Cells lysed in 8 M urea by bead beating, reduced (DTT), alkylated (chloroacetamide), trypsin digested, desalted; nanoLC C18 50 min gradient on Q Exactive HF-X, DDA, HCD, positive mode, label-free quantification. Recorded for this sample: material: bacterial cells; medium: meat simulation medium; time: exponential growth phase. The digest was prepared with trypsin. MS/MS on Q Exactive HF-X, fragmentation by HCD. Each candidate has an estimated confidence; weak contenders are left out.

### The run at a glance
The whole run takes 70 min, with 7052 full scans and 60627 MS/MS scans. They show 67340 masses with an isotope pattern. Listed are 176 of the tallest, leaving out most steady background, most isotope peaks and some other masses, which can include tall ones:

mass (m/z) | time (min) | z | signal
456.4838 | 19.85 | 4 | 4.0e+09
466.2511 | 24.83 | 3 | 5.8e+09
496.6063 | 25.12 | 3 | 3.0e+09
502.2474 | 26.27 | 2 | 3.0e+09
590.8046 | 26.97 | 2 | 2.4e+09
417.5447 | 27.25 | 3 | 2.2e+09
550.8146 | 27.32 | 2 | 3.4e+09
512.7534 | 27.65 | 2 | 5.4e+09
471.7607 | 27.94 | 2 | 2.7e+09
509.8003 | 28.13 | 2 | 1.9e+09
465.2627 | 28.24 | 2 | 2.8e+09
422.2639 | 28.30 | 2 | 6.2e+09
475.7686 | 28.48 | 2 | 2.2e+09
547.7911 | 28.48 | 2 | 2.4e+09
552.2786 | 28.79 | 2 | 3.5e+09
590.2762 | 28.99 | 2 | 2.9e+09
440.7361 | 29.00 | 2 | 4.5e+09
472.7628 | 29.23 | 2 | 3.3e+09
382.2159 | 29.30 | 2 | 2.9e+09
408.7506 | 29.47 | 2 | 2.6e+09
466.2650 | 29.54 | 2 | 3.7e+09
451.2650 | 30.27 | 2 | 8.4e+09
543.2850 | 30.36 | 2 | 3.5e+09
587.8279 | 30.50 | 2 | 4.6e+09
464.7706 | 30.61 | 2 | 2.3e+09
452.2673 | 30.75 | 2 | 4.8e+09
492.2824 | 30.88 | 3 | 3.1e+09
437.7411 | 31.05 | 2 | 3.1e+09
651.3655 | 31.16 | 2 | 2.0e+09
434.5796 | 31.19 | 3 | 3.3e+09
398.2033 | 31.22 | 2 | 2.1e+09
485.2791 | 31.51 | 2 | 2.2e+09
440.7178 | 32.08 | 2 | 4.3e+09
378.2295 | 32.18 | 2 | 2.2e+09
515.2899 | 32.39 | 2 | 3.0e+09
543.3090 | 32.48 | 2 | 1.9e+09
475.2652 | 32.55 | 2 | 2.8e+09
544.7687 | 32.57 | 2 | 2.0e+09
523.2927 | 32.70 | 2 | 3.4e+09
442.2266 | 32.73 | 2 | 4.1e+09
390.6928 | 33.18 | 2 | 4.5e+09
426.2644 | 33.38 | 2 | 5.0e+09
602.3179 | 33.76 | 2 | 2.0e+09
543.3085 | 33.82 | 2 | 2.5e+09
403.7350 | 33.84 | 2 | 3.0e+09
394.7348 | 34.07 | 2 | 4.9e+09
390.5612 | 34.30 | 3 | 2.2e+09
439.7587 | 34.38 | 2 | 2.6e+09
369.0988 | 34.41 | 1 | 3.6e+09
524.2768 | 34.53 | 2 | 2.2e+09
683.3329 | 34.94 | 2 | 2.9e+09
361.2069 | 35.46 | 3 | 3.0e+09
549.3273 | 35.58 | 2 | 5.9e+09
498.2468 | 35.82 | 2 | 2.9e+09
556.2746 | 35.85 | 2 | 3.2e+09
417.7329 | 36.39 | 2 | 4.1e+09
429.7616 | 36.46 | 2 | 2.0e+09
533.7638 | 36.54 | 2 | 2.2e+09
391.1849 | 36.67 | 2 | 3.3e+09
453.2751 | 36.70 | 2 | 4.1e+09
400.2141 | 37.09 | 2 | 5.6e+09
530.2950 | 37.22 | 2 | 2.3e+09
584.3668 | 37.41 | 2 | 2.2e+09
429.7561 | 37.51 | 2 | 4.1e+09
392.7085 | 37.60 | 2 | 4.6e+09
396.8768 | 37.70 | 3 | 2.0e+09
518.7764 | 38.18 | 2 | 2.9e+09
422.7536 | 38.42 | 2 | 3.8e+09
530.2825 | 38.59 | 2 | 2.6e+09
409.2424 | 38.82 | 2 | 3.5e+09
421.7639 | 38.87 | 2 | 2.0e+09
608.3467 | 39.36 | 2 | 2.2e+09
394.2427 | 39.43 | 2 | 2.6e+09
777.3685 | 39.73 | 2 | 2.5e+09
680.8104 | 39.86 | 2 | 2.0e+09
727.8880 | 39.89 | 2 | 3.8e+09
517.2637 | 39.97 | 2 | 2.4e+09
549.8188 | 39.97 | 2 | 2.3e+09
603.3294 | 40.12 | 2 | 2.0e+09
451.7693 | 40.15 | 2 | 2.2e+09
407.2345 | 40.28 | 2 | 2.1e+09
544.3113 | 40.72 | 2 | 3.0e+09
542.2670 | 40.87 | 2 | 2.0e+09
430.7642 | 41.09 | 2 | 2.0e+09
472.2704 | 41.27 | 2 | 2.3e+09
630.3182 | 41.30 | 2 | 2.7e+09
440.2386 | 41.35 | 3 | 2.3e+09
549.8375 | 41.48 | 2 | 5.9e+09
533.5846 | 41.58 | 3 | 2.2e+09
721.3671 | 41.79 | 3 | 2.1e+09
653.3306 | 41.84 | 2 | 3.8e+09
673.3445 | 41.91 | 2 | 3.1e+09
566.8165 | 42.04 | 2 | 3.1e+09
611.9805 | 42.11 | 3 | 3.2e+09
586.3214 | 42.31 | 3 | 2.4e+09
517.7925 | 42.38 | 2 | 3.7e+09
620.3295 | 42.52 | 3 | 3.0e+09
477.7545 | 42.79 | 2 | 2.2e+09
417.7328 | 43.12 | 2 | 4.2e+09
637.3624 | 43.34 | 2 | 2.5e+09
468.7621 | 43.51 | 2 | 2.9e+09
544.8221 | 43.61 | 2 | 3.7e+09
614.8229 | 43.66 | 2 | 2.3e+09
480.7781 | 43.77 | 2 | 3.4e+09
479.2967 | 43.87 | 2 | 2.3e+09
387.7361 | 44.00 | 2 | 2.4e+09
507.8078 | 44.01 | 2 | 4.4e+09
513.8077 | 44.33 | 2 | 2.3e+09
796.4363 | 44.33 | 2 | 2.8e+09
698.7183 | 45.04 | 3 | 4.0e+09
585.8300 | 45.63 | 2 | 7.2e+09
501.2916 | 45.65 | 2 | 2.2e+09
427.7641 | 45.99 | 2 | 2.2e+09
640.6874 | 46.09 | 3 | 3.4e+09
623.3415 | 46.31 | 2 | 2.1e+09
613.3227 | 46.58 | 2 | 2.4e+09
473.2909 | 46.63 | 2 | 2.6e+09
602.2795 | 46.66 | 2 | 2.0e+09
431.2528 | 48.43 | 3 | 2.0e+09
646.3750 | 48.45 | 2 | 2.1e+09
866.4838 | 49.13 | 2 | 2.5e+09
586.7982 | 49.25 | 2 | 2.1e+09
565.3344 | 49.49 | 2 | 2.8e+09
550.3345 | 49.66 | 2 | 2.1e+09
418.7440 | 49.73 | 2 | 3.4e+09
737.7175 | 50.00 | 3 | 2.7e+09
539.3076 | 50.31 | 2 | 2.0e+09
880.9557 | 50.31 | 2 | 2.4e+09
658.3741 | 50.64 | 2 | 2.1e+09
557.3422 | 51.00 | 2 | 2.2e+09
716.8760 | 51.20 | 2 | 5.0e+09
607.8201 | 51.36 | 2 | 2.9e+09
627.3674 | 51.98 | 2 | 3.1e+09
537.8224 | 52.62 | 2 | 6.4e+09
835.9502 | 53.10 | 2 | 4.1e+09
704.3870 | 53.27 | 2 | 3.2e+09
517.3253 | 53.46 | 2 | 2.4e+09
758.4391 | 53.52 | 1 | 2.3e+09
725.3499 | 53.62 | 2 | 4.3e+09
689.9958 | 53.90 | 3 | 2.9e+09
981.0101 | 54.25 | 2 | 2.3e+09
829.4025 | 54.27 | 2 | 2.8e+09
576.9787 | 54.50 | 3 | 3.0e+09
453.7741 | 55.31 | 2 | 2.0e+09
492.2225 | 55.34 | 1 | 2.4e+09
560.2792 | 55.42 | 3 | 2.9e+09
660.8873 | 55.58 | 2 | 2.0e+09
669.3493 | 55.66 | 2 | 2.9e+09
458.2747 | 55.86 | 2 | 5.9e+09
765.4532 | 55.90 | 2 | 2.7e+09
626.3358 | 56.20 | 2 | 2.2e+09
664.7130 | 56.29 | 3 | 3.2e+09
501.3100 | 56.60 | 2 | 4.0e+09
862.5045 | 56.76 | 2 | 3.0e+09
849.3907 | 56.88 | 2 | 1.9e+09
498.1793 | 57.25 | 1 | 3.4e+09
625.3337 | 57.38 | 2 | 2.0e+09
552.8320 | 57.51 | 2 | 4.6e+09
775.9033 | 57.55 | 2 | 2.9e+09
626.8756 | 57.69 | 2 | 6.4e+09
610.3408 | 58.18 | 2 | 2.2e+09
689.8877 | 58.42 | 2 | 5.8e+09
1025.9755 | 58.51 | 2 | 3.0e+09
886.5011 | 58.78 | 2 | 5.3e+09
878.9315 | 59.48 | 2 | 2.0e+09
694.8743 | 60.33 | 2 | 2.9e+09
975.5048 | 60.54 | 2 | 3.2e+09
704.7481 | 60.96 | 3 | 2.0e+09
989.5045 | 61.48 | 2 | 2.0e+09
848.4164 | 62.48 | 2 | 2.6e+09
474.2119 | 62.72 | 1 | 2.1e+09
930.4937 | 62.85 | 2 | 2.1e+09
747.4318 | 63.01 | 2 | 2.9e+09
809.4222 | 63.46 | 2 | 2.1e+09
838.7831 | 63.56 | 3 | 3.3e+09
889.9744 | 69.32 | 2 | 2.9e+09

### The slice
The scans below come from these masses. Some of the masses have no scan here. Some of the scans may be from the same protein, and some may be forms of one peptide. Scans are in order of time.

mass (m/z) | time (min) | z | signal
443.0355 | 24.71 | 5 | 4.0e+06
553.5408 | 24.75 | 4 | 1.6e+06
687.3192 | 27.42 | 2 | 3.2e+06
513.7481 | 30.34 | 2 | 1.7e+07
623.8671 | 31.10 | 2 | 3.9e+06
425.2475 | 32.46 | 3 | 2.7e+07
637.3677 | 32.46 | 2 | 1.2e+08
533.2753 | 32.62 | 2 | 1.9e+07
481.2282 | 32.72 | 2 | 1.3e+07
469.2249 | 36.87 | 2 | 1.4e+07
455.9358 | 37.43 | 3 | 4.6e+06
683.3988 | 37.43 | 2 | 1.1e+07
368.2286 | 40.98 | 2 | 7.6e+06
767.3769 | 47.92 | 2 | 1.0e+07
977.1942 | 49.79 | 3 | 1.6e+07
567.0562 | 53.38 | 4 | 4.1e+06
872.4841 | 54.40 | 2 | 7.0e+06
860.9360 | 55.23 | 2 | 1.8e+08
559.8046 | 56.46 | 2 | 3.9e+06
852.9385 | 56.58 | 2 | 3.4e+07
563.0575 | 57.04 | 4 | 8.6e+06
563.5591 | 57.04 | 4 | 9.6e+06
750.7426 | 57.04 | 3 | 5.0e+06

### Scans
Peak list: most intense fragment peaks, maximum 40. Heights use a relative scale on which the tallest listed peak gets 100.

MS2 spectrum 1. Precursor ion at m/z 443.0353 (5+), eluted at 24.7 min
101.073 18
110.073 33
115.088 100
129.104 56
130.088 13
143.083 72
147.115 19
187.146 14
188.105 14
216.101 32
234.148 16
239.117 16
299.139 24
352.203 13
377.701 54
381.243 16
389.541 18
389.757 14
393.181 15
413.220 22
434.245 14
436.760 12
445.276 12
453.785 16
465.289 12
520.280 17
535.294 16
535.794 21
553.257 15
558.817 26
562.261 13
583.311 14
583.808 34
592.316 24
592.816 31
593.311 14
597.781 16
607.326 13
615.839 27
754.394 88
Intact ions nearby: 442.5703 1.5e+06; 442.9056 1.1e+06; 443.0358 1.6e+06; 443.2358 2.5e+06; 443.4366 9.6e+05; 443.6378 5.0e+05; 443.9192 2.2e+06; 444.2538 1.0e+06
Peak assignments: y1 147.115, y2 234.148, y9^2+ 562.261, y10^2+ 597.781, b2 239.117, b3 352.203, b4 465.289, b7^2+ 381.243, b8^2+ 445.276, y1-H2O 129.104, y1-NH3 130.088, y9-H2O^2+ 553.257, b8-NH3^2+ 436.760, Imm-Q 101.073, Imm-H 110.073
Best hit: HTIIKPAQQAEEHHEEVSK, 90%
Source protein: DUF3042 family protein (KII88_07185, A0AB35G150)

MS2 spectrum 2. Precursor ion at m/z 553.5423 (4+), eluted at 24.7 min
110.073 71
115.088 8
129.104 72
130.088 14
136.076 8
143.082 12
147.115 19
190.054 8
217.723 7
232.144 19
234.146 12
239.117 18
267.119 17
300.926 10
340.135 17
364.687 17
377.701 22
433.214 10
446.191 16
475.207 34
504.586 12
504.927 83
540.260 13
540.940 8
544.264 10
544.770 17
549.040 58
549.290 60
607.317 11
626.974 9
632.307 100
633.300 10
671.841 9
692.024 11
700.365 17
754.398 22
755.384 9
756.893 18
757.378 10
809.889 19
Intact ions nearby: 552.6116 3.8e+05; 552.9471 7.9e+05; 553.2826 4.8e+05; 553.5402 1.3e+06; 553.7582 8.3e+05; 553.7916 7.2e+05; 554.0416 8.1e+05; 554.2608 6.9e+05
Same neutral mass as scan 1, at another charge and at about the same time. Shared peaks include that scan's b2, y1 and y2.
Peak assignments: y1 147.115, y2 234.146, y6^2+ 364.687, y7^2+ 433.214, y14^2+ 809.889, y14^3+ 540.260, y18^3+ 692.024, b2 239.117, b14^3+ 540.940, b16^3+ 626.974, y1-H2O 129.104, y1-NH3 130.088, parent-H2O^4+ 549.040, parent-NH3^4+ 549.290, Imm-H 110.073
Best hit: HTIIKPAQQAEEHHEEVSK, 99%
Source protein: DUF3042 family protein (KII88_07185, A0AB35G150)

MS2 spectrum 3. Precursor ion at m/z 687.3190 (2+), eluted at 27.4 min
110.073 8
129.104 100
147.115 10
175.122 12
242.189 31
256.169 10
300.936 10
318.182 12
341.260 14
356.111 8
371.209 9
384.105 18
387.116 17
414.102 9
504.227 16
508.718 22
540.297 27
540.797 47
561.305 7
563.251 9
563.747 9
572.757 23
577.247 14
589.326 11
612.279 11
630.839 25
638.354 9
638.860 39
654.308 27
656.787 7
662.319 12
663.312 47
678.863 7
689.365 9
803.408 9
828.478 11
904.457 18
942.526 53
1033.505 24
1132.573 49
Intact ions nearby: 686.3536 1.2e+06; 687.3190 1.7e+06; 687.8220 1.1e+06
Peak assignments: -
Best hit: no reliable match

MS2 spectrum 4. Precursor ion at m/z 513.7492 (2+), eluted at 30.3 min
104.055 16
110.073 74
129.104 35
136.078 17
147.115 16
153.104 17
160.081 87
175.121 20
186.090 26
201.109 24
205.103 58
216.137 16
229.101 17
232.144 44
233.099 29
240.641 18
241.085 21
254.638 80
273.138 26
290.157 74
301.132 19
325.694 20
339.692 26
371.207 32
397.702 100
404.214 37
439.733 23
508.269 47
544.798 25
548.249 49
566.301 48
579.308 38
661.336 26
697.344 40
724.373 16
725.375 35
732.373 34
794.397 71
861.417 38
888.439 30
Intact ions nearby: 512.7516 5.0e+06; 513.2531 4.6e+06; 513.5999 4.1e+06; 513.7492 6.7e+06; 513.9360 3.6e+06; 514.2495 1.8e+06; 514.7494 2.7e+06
Peak assignments: y1 147.115, y4 566.301, y5 697.344, y6 794.397, y6^2+ 397.702, b2 233.099, y1-H2O 129.104, a2 205.103, Imm-M 104.055, Imm-Y 136.078
Best hit: MTPMYQQK, 99%
Source protein: Alpha/beta hydrolase (KII88_06180, A0AB35FZE5)
Another precursor seems to contribute: RVDHAVEALSNDGR/3 at m/z 513.60, with y1 175.121, y2 232.144, b3 371.207, b4 508.269, y5 548.249, b5 579.308, y6 661.336, y7 732.373, y8 861.417

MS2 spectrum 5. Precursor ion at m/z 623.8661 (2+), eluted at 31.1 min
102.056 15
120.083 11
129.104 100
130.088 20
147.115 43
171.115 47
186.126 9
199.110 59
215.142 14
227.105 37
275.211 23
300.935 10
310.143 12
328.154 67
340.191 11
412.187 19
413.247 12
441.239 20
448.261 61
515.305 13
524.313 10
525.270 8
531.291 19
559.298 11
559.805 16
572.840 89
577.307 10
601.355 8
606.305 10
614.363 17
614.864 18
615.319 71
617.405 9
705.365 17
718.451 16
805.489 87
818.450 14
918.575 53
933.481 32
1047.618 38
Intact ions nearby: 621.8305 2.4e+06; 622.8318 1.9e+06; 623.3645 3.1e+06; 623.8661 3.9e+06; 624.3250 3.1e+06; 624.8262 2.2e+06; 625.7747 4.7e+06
Peak assignments: y1 147.115, y2 275.211, y5 617.405, y6 718.451, y7 805.489, y8 918.575, y9 1047.618, y9^2+ 524.313, y10^2+ 572.840, b2 199.110, b3 328.154, b4 441.239, y1-H2O 129.104, y1-NH3 130.088, y9-H2O^2+ 515.305, b3-H2O 310.143, a2 171.115, a4 413.247, parent-H2O^2+ 614.363, int(PE) 227.105, int(PEI) 340.191, Imm-E 102.056, parent-H2O^2+ isotope 614.864
Best hit: TPEISTTQIKK with an M+1 precursor, 99%
Source protein: Glycerol-3-phosphate cytidylyltransferase (tagD, A0AB35FX84)

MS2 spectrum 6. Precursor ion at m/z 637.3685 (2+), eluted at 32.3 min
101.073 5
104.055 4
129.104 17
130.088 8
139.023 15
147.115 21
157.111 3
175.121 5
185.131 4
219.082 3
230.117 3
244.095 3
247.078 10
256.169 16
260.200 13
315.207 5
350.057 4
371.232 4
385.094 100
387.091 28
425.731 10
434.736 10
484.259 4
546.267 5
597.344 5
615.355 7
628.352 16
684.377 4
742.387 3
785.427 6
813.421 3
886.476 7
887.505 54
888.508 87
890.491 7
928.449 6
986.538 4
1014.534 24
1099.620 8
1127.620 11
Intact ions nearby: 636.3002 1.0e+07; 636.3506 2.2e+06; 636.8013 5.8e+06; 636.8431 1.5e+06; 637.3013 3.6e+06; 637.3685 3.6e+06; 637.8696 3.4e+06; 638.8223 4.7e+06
Peak assignments: y1 147.115, y2 260.200, b4 484.259, b5 597.344, b6 684.377, b7 785.427, b8 886.476, b9 1014.534, b10 1127.620, y1-H2O 129.104, y1-NH3 130.088, y3-NH3 371.232, y10-H2O 1099.620, b8-H2O^2+ 434.736, a9 986.538, Imm-Q 101.073
Best hit: RTPEISTTQIK, 99%
Source protein: Glycerol-3-phosphate cytidylyltransferase (tagD, A0AB35FX84)

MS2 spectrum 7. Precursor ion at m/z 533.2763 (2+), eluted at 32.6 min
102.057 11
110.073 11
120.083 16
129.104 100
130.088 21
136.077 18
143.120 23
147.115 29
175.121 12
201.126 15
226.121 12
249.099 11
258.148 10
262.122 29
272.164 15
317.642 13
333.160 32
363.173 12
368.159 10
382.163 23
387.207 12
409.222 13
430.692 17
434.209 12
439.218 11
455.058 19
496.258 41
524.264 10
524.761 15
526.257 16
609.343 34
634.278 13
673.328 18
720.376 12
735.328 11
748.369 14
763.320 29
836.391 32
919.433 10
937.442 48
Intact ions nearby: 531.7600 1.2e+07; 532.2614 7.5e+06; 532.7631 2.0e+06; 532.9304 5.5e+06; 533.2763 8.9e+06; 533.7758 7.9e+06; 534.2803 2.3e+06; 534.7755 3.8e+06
Peak assignments: y1 147.115, y4 526.257, y5 673.328, y6 836.391, y7 937.442, b7 919.433, y1-H2O 129.104, y1-NH3 130.088, y2-H2O 258.148, parent-H2O^2+ 524.264, parent-NH3^2+ 524.761, Imm-E 102.057, Imm-F 120.083, Imm-Y 136.077
Best hit: KTYFSYEK, 90%
Source protein: Glycerol-3-phosphate cytidylyltransferase (tagD, A0AB35FX84)

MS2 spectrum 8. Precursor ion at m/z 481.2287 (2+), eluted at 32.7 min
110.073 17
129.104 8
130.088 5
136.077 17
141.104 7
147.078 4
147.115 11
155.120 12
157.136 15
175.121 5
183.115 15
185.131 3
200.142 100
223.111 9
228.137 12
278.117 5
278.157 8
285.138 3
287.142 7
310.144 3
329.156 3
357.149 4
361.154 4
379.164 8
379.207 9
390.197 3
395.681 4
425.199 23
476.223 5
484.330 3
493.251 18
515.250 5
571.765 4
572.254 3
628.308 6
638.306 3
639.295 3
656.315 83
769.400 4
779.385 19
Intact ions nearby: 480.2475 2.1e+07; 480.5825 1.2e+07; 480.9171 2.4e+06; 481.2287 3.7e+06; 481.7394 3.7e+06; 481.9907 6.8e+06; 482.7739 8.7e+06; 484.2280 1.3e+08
Peak assignments: y1 147.078, y2 310.144, b2 285.138, b4 515.250, Imm-H 110.073, Imm-Y 136.077
Best hit: HFVMHYQ, 90%
Source protein: Alpha/beta hydrolase (KII88_06180, A0AB35FZE5)

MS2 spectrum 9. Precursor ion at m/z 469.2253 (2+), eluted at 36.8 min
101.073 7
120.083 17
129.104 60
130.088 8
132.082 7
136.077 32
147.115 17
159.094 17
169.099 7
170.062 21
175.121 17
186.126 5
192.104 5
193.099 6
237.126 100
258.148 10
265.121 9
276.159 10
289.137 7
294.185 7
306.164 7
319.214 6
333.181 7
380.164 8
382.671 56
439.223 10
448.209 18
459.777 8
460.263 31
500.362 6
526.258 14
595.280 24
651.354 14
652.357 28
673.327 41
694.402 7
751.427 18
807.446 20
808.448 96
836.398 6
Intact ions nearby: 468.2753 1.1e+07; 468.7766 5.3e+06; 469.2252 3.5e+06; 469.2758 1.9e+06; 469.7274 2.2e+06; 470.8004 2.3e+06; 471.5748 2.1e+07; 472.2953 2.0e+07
Against scan 7, the neutral mass is about 128.10 Da lighter. Recurring here: that scan's y1, y4, y5 and y6.
Peak assignments: y1 147.115, y2 276.159, y3 439.223, y4 526.258, y5 673.327, y6 836.398, b2 265.121, y1-H2O 129.104, y1-NH3 130.088, y2-H2O 258.148, a2 237.126, Imm-F 120.083, Imm-Y 136.077
Best hit: TYFSYEK, 99%
Source protein: Glycerol-3-phosphate cytidylyltransferase (tagD, A0AB35FX84)

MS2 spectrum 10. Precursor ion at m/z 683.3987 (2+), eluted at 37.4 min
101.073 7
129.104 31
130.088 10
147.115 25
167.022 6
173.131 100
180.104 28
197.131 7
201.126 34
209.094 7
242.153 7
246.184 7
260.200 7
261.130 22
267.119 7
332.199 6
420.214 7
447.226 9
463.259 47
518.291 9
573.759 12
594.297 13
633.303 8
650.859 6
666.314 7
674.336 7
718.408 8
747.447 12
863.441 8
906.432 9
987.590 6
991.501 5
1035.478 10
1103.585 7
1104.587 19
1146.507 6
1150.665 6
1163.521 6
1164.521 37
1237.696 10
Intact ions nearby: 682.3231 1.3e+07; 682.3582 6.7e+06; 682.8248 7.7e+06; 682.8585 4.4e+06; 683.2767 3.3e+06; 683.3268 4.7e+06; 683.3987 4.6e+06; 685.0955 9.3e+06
Peak assignments: y1 147.115, y2 246.184, y9 987.590, y10 1150.665, y11 1237.696, y1-H2O 129.104, y1-NH3 130.088, b10-NH3 1103.585, Imm-Q 101.073
Best hit: KSYTLQQASLVK, 90%
Source protein: Alpha/beta hydrolase (KII88_06180, A0AB35FZE5)

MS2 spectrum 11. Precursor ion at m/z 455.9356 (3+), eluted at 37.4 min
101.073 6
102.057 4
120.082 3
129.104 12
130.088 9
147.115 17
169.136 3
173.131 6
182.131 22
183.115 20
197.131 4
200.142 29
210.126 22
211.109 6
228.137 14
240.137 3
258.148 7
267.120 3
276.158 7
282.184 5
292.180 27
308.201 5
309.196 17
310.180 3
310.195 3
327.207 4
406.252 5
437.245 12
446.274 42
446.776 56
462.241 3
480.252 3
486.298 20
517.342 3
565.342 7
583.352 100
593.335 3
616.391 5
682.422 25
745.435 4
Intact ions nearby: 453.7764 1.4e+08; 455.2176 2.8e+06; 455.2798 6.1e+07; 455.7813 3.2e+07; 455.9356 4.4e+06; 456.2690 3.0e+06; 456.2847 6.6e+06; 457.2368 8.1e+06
Peak assignments: y1 147.115, y5 517.342, b4 480.252, b5 593.335, y1-NH3 130.088, b4-H2O 462.241
Best hit: KSYTLQQASLVK, 90%
Source protein: Alpha/beta hydrolase (KII88_06180, A0AB35FZE5)

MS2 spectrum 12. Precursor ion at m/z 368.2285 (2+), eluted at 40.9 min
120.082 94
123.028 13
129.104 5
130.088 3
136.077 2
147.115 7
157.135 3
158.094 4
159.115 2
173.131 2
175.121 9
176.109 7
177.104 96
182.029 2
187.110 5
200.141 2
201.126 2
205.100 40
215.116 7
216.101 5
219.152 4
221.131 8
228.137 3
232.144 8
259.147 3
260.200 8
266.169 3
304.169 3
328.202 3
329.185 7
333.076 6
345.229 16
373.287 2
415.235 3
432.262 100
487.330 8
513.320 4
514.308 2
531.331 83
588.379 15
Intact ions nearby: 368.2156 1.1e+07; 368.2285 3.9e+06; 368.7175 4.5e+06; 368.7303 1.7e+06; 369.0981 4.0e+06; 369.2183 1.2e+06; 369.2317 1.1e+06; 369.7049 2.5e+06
Peak assignments: y1 147.115, y2 260.200, y5 487.330, y1-NH3 130.088, a2 221.131, Imm-F 120.082
Best hit: TFIGGLK, 85%; alternatively another sequence or form, 15%
Source protein: Cell surface protein (RAK27_12755, A0AAW9K456, Carnobacterium maltaromaticum)

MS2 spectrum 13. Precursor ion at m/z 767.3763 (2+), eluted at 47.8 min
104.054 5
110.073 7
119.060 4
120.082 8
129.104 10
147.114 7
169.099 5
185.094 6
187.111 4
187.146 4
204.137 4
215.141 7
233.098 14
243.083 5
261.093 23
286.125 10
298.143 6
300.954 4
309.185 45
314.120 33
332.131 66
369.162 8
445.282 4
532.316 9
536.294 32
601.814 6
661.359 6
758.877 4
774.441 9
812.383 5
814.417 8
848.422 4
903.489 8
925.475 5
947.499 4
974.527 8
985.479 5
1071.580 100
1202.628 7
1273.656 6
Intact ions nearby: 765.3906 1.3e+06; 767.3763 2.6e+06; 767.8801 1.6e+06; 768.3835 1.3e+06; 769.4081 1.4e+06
Peak assignments: y1 147.114, y4 445.282, y5 532.316, y6 661.359, y7 774.441, y8 903.489, y9 974.527, y10 1071.580, y10^2+ 536.294, y11 1202.628, y11^2+ 601.814, y12 1273.656, b2 261.093, b3 332.131, y1-H2O 129.104, b2-H2O 243.083, b3-H2O 314.120, a2 233.098, int(PA) 169.099, int(PAE) 298.143, Imm-M 104.054
Best hit: EMAMPAELESGQIK, 99%
Source protein: Alpha/beta hydrolase (KII88_06180, A0AB35FZE5)

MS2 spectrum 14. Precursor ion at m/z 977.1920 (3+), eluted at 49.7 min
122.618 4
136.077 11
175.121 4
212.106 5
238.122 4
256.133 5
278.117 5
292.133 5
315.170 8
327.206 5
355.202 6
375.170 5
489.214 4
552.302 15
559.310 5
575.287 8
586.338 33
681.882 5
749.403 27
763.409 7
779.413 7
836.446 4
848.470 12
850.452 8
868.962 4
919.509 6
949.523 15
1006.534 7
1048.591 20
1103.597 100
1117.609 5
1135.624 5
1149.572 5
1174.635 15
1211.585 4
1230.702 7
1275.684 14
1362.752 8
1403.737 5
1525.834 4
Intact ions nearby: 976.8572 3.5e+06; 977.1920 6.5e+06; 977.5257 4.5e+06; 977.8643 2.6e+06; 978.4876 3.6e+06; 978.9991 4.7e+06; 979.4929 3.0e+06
Peak assignments: y1 175.121, y5 586.338, y6 749.403, y7 848.470, y8 919.509, y10 1103.597, y10^2+ 552.302, y11 1174.635, y12 1275.684, y13 1403.737, b3 327.206, b7 779.413, b8 850.452, b9 949.523, b10 1048.591, b11 1135.624, b13 1362.752, b13^2+ 681.882, b14^2+ 763.409, b11-H2O 1117.609, b11-H2O^2+ 559.310, b12-H2O 1230.702, b16-H2O^2+ 868.962, int(APS-H2O) 238.122, int(APS) 256.133, int(NY) 278.117, int(YQ) 292.133, int(SIN) 315.170, int(PSAV) 355.202, Imm-Y 136.077
Best hit: LVNDTHVAVVSINYQTAPSAVYPSQVR with an M+1 precursor, 99%
Source protein: Alpha/beta hydrolase (KII88_06180, A0AB35FZE5)

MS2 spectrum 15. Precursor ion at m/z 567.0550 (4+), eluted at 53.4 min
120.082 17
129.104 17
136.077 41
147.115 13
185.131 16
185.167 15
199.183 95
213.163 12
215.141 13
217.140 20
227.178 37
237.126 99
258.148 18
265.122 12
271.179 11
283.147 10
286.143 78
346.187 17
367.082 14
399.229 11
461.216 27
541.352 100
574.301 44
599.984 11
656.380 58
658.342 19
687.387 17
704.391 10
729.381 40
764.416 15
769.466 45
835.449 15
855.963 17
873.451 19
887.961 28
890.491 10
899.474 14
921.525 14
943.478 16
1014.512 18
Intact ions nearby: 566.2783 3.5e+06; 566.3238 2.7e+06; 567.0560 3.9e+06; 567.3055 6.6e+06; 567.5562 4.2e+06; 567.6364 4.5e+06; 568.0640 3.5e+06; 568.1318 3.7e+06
Peak assignments: y1 147.115, y15^2+ 887.961, b2 227.178, y1-H2O 129.104, a2 199.183, Imm-F 120.082, Imm-Y 136.077
Best hit: IITYGTFDM[+15.9949]LHYGHINLLK, 60%; alternatively another sequence or form, 40%
Source protein: a variant or close relative of Glycerol-3-phosphate cytidylyltransferase (tagD, A0AB35FX84), if the peptide is right

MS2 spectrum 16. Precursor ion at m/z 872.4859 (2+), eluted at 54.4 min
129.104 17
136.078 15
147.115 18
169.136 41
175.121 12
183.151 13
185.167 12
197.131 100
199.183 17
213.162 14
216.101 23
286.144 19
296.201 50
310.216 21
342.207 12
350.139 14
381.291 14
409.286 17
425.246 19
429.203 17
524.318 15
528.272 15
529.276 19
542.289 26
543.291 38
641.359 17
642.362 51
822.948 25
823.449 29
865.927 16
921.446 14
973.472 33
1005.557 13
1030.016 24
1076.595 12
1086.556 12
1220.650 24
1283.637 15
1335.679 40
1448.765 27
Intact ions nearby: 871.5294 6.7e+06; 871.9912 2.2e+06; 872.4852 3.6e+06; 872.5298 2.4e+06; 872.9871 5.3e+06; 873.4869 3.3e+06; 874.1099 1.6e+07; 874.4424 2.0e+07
Peak assignments: y1 147.115, y9 1005.557, y10 1076.595, y12 1220.650, y13 1335.679, y14 1448.765, y16^2+ 822.948, b2 197.131, b3 296.201, b4 409.286, b5 524.318, y1-H2O 129.104, a2 169.136, a4 381.291, int(VI-CO) 185.167, int(VI) 213.162, int(GSA) 216.101, int(IDG) 286.144, int(PVI) 310.216, int(PVID) 425.246, y16^2+ isotope 823.449
Best hit: VPVIDGSATELTATLEK, 75%; alternatively another sequence or form, 25%

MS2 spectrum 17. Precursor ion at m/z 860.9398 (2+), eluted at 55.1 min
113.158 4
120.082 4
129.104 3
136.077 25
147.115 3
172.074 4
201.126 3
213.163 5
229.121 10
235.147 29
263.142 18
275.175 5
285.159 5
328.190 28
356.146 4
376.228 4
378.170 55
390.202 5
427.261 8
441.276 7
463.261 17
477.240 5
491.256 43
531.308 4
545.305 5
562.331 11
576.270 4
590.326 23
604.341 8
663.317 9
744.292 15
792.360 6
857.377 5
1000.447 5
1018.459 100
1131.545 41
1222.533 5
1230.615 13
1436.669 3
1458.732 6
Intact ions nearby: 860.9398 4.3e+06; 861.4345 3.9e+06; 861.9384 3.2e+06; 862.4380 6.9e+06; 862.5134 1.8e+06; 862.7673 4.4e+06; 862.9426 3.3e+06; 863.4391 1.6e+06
Peak assignments: y1 147.115, y2 275.175, y3 390.202, y5 663.317, y6 792.360, y8 1018.459, y9 1131.545, y10 1230.615, y12 1458.732, b2 263.142, b3 378.170, b4 491.256, b5 590.326, y1-H2O 129.104, y8-H2O 1000.447, a2 235.147, a4 463.261, a5 562.331, int(DL-CO) 201.126, int(LV) 213.163, int(DL) 229.121, int(VDL) 328.190, int(VDLV) 427.261, int(DLVI) 441.276, int(PEEAW[+15.9949]D) 744.292, Imm-Y 136.077
Best hit: YVDLVIPEEAW[+15.9949]DQK, 75%; alternatively another sequence or form, 25%
Source protein: Glycerol-3-phosphate cytidylyltransferase (tagD, A0AB35FX84), if the peptide is right

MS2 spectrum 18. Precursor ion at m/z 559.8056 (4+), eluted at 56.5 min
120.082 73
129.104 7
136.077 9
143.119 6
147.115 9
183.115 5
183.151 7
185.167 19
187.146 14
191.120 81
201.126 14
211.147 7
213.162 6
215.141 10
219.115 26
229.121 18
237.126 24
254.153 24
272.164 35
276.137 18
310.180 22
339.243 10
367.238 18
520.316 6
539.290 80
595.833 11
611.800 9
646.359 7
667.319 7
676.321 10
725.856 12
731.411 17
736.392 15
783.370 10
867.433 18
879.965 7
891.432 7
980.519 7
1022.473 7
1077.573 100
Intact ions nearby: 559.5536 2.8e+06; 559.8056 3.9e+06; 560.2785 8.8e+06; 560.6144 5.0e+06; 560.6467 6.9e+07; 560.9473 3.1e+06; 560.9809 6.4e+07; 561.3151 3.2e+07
Peak assignments: -
Best hit: no peptide assigned

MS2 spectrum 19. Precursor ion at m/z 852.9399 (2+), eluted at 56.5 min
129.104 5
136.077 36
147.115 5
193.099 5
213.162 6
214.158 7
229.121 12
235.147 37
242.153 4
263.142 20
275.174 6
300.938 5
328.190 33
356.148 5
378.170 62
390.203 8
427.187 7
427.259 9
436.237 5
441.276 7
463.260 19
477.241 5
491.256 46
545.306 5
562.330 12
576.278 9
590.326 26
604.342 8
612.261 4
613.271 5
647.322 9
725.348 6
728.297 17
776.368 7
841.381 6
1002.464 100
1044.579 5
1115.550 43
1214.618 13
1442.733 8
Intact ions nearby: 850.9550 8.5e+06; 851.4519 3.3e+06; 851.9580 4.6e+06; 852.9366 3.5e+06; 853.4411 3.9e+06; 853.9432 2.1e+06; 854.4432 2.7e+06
Peak assignments: y1 147.115, y2 275.174, y3 390.203, y5 647.322, y6 776.368, y8 1002.464, y9 1115.550, y10 1214.618, y12 1442.733, b2 263.142, b3 378.170, b4 491.256, b5 590.326, y1-H2O 129.104, a2 235.147, a4 463.260, a5 562.330, int(LV) 213.162, int(DL) 229.121, int(VDL) 328.190, int(PEE) 356.148, int(PEEA) 427.187, int(VDLV) 427.259, int(DLVI) 441.276, int(PEEAW) 613.271, int(PEEAWD) 728.297, Imm-Y 136.077
Best hit: YVDLVIPEEAWDQK, 99%
Source protein: Glycerol-3-phosphate cytidylyltransferase (tagD, A0AB35FX84)

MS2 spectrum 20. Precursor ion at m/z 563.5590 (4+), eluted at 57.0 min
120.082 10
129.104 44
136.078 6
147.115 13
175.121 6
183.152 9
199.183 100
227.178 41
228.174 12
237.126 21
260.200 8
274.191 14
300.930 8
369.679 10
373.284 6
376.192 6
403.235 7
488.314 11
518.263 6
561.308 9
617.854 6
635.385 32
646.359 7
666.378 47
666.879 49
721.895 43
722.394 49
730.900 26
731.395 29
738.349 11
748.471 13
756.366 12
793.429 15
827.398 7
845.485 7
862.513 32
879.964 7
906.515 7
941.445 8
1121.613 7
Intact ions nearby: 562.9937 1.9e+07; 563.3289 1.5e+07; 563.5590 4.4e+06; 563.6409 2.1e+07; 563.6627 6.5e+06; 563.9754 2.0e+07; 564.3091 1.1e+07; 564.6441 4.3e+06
Peak assignments: y1 147.115, y2 260.200, y3 373.284, y15^2+ 879.964, b2 227.178, y1-H2O 129.104, a2 199.183, Imm-F 120.082, Imm-Y 136.078
Best hit: IITYGTFDMLHYGHINLLK with an M+2 precursor, 85%; alternatively another sequence or form, 15%
Source protein: a variant or close relative of Glycerol-3-phosphate cytidylyltransferase (tagD, A0AB35FX84)

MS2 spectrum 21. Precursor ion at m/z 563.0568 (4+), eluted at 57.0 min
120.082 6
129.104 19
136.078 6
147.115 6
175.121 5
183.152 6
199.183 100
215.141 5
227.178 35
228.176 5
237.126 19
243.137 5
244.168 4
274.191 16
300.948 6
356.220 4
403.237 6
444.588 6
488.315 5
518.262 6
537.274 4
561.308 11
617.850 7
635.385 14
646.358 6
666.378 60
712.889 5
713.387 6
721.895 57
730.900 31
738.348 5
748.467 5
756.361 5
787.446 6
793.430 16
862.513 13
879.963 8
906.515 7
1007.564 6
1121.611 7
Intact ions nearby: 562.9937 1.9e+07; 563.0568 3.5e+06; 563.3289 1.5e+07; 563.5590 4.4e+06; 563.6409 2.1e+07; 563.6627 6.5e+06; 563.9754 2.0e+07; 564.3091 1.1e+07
Peak assignments: y1 147.115, y4^2+ 244.168, y10^3+ 403.237, y15^2+ 879.963, b2 227.178, y1-H2O 129.104, a2 199.183, Imm-F 120.082, Imm-Y 136.078
Best hit: IITYGTFDMLHYGHINLLK, 90%
Source protein: a variant or close relative of Glycerol-3-phosphate cytidylyltransferase (tagD, A0AB35FX84)
Another precursor seems to contribute: LIEPLNTLFKDEVR/3 at m/z 562.99, with y1 175.121, y2 274.191, b3 356.220, y4 518.262, y5 646.358, y6 793.430, y7 906.515, y8 1007.564, y9 1121.611

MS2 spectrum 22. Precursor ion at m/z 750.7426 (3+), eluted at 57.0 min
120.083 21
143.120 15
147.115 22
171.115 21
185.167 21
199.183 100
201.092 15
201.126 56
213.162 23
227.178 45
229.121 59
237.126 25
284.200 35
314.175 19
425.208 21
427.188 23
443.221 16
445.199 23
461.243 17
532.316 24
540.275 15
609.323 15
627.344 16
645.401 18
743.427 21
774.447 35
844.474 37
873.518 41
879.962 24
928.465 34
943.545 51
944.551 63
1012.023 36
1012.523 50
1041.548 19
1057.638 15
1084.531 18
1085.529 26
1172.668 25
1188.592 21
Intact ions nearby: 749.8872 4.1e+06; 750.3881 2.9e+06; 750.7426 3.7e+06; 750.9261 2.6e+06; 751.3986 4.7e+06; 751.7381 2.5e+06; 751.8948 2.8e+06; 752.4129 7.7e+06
Peak assignments: -
Best hit: no reliable match

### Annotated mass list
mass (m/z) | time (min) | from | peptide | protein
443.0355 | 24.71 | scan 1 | HTIIKPAQQAEEHHEEVSK | DUF3042 family protein (A0AB35G150)
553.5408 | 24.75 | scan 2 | HTIIKPAQQAEEHHEEVSK | DUF3042 family protein (A0AB35G150)
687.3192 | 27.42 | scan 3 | no label | -
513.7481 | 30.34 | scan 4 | MTPMYQQK | Alpha/beta hydrolase (A0AB35FZE5)
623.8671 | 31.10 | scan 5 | TPEISTTQIKK with an M+1 precursor | tagD
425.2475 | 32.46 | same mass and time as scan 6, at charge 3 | RTPEISTTQIK | tagD
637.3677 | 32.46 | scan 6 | RTPEISTTQIK | tagD
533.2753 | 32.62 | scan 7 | KTYFSYEK | tagD
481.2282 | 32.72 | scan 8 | HFVMHYQ | Alpha/beta hydrolase (A0AB35FZE5)
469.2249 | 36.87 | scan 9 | TYFSYEK | tagD
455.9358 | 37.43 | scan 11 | KSYTLQQASLVK | Alpha/beta hydrolase (A0AB35FZE5)
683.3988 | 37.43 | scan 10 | KSYTLQQASLVK | Alpha/beta hydrolase (A0AB35FZE5)
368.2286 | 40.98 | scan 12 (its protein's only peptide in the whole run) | TFIGGLK | Cell surface protein (A0AAW9K456) (rests on one peptide)
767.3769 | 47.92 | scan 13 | EMAMPAELESGQIK | Alpha/beta hydrolase (A0AB35FZE5)
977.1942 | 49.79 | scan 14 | LVNDTHVAVVSINYQTAPSAVYPSQVR with an M+1 precursor | Alpha/beta hydrolase (A0AB35FZE5)
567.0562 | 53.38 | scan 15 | IITYGTFDM[+15.9949]LHYGHINLLK (uncertain) | a variant or close relative of tagD, if the peptide is right
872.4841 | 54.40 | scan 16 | VPVIDGSATELTATLEK (uncertain) | -
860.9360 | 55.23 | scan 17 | YVDLVIPEEAW[+15.9949]DQK (uncertain) | tagD, if the peptide is right
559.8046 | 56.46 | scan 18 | no label | -
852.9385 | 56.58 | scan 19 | YVDLVIPEEAWDQK | tagD
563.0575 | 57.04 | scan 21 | IITYGTFDMLHYGHINLLK | a variant or close relative of tagD
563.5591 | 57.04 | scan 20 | IITYGTFDMLHYGHINLLK with an M+2 precursor | a variant or close relative of tagD
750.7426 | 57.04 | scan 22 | no label | -

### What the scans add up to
- Scans 4, 8, 10, 11, 13 and 14: 5 peptides of Alpha/beta hydrolase (KII88_06180, A0AB35FZE5). These scans cover residues 116-142, 153-160, 193-206, 249-260 and 331-337 of its 337 residues.
- Scans 5, 6, 7, 9, 19, 20 and 21: 6 peptides of Glycerol-3-phosphate cytidylyltransferase (tagD, A0AB35FX84) or of its close relatives. Scans 15 and 17 may belong here too.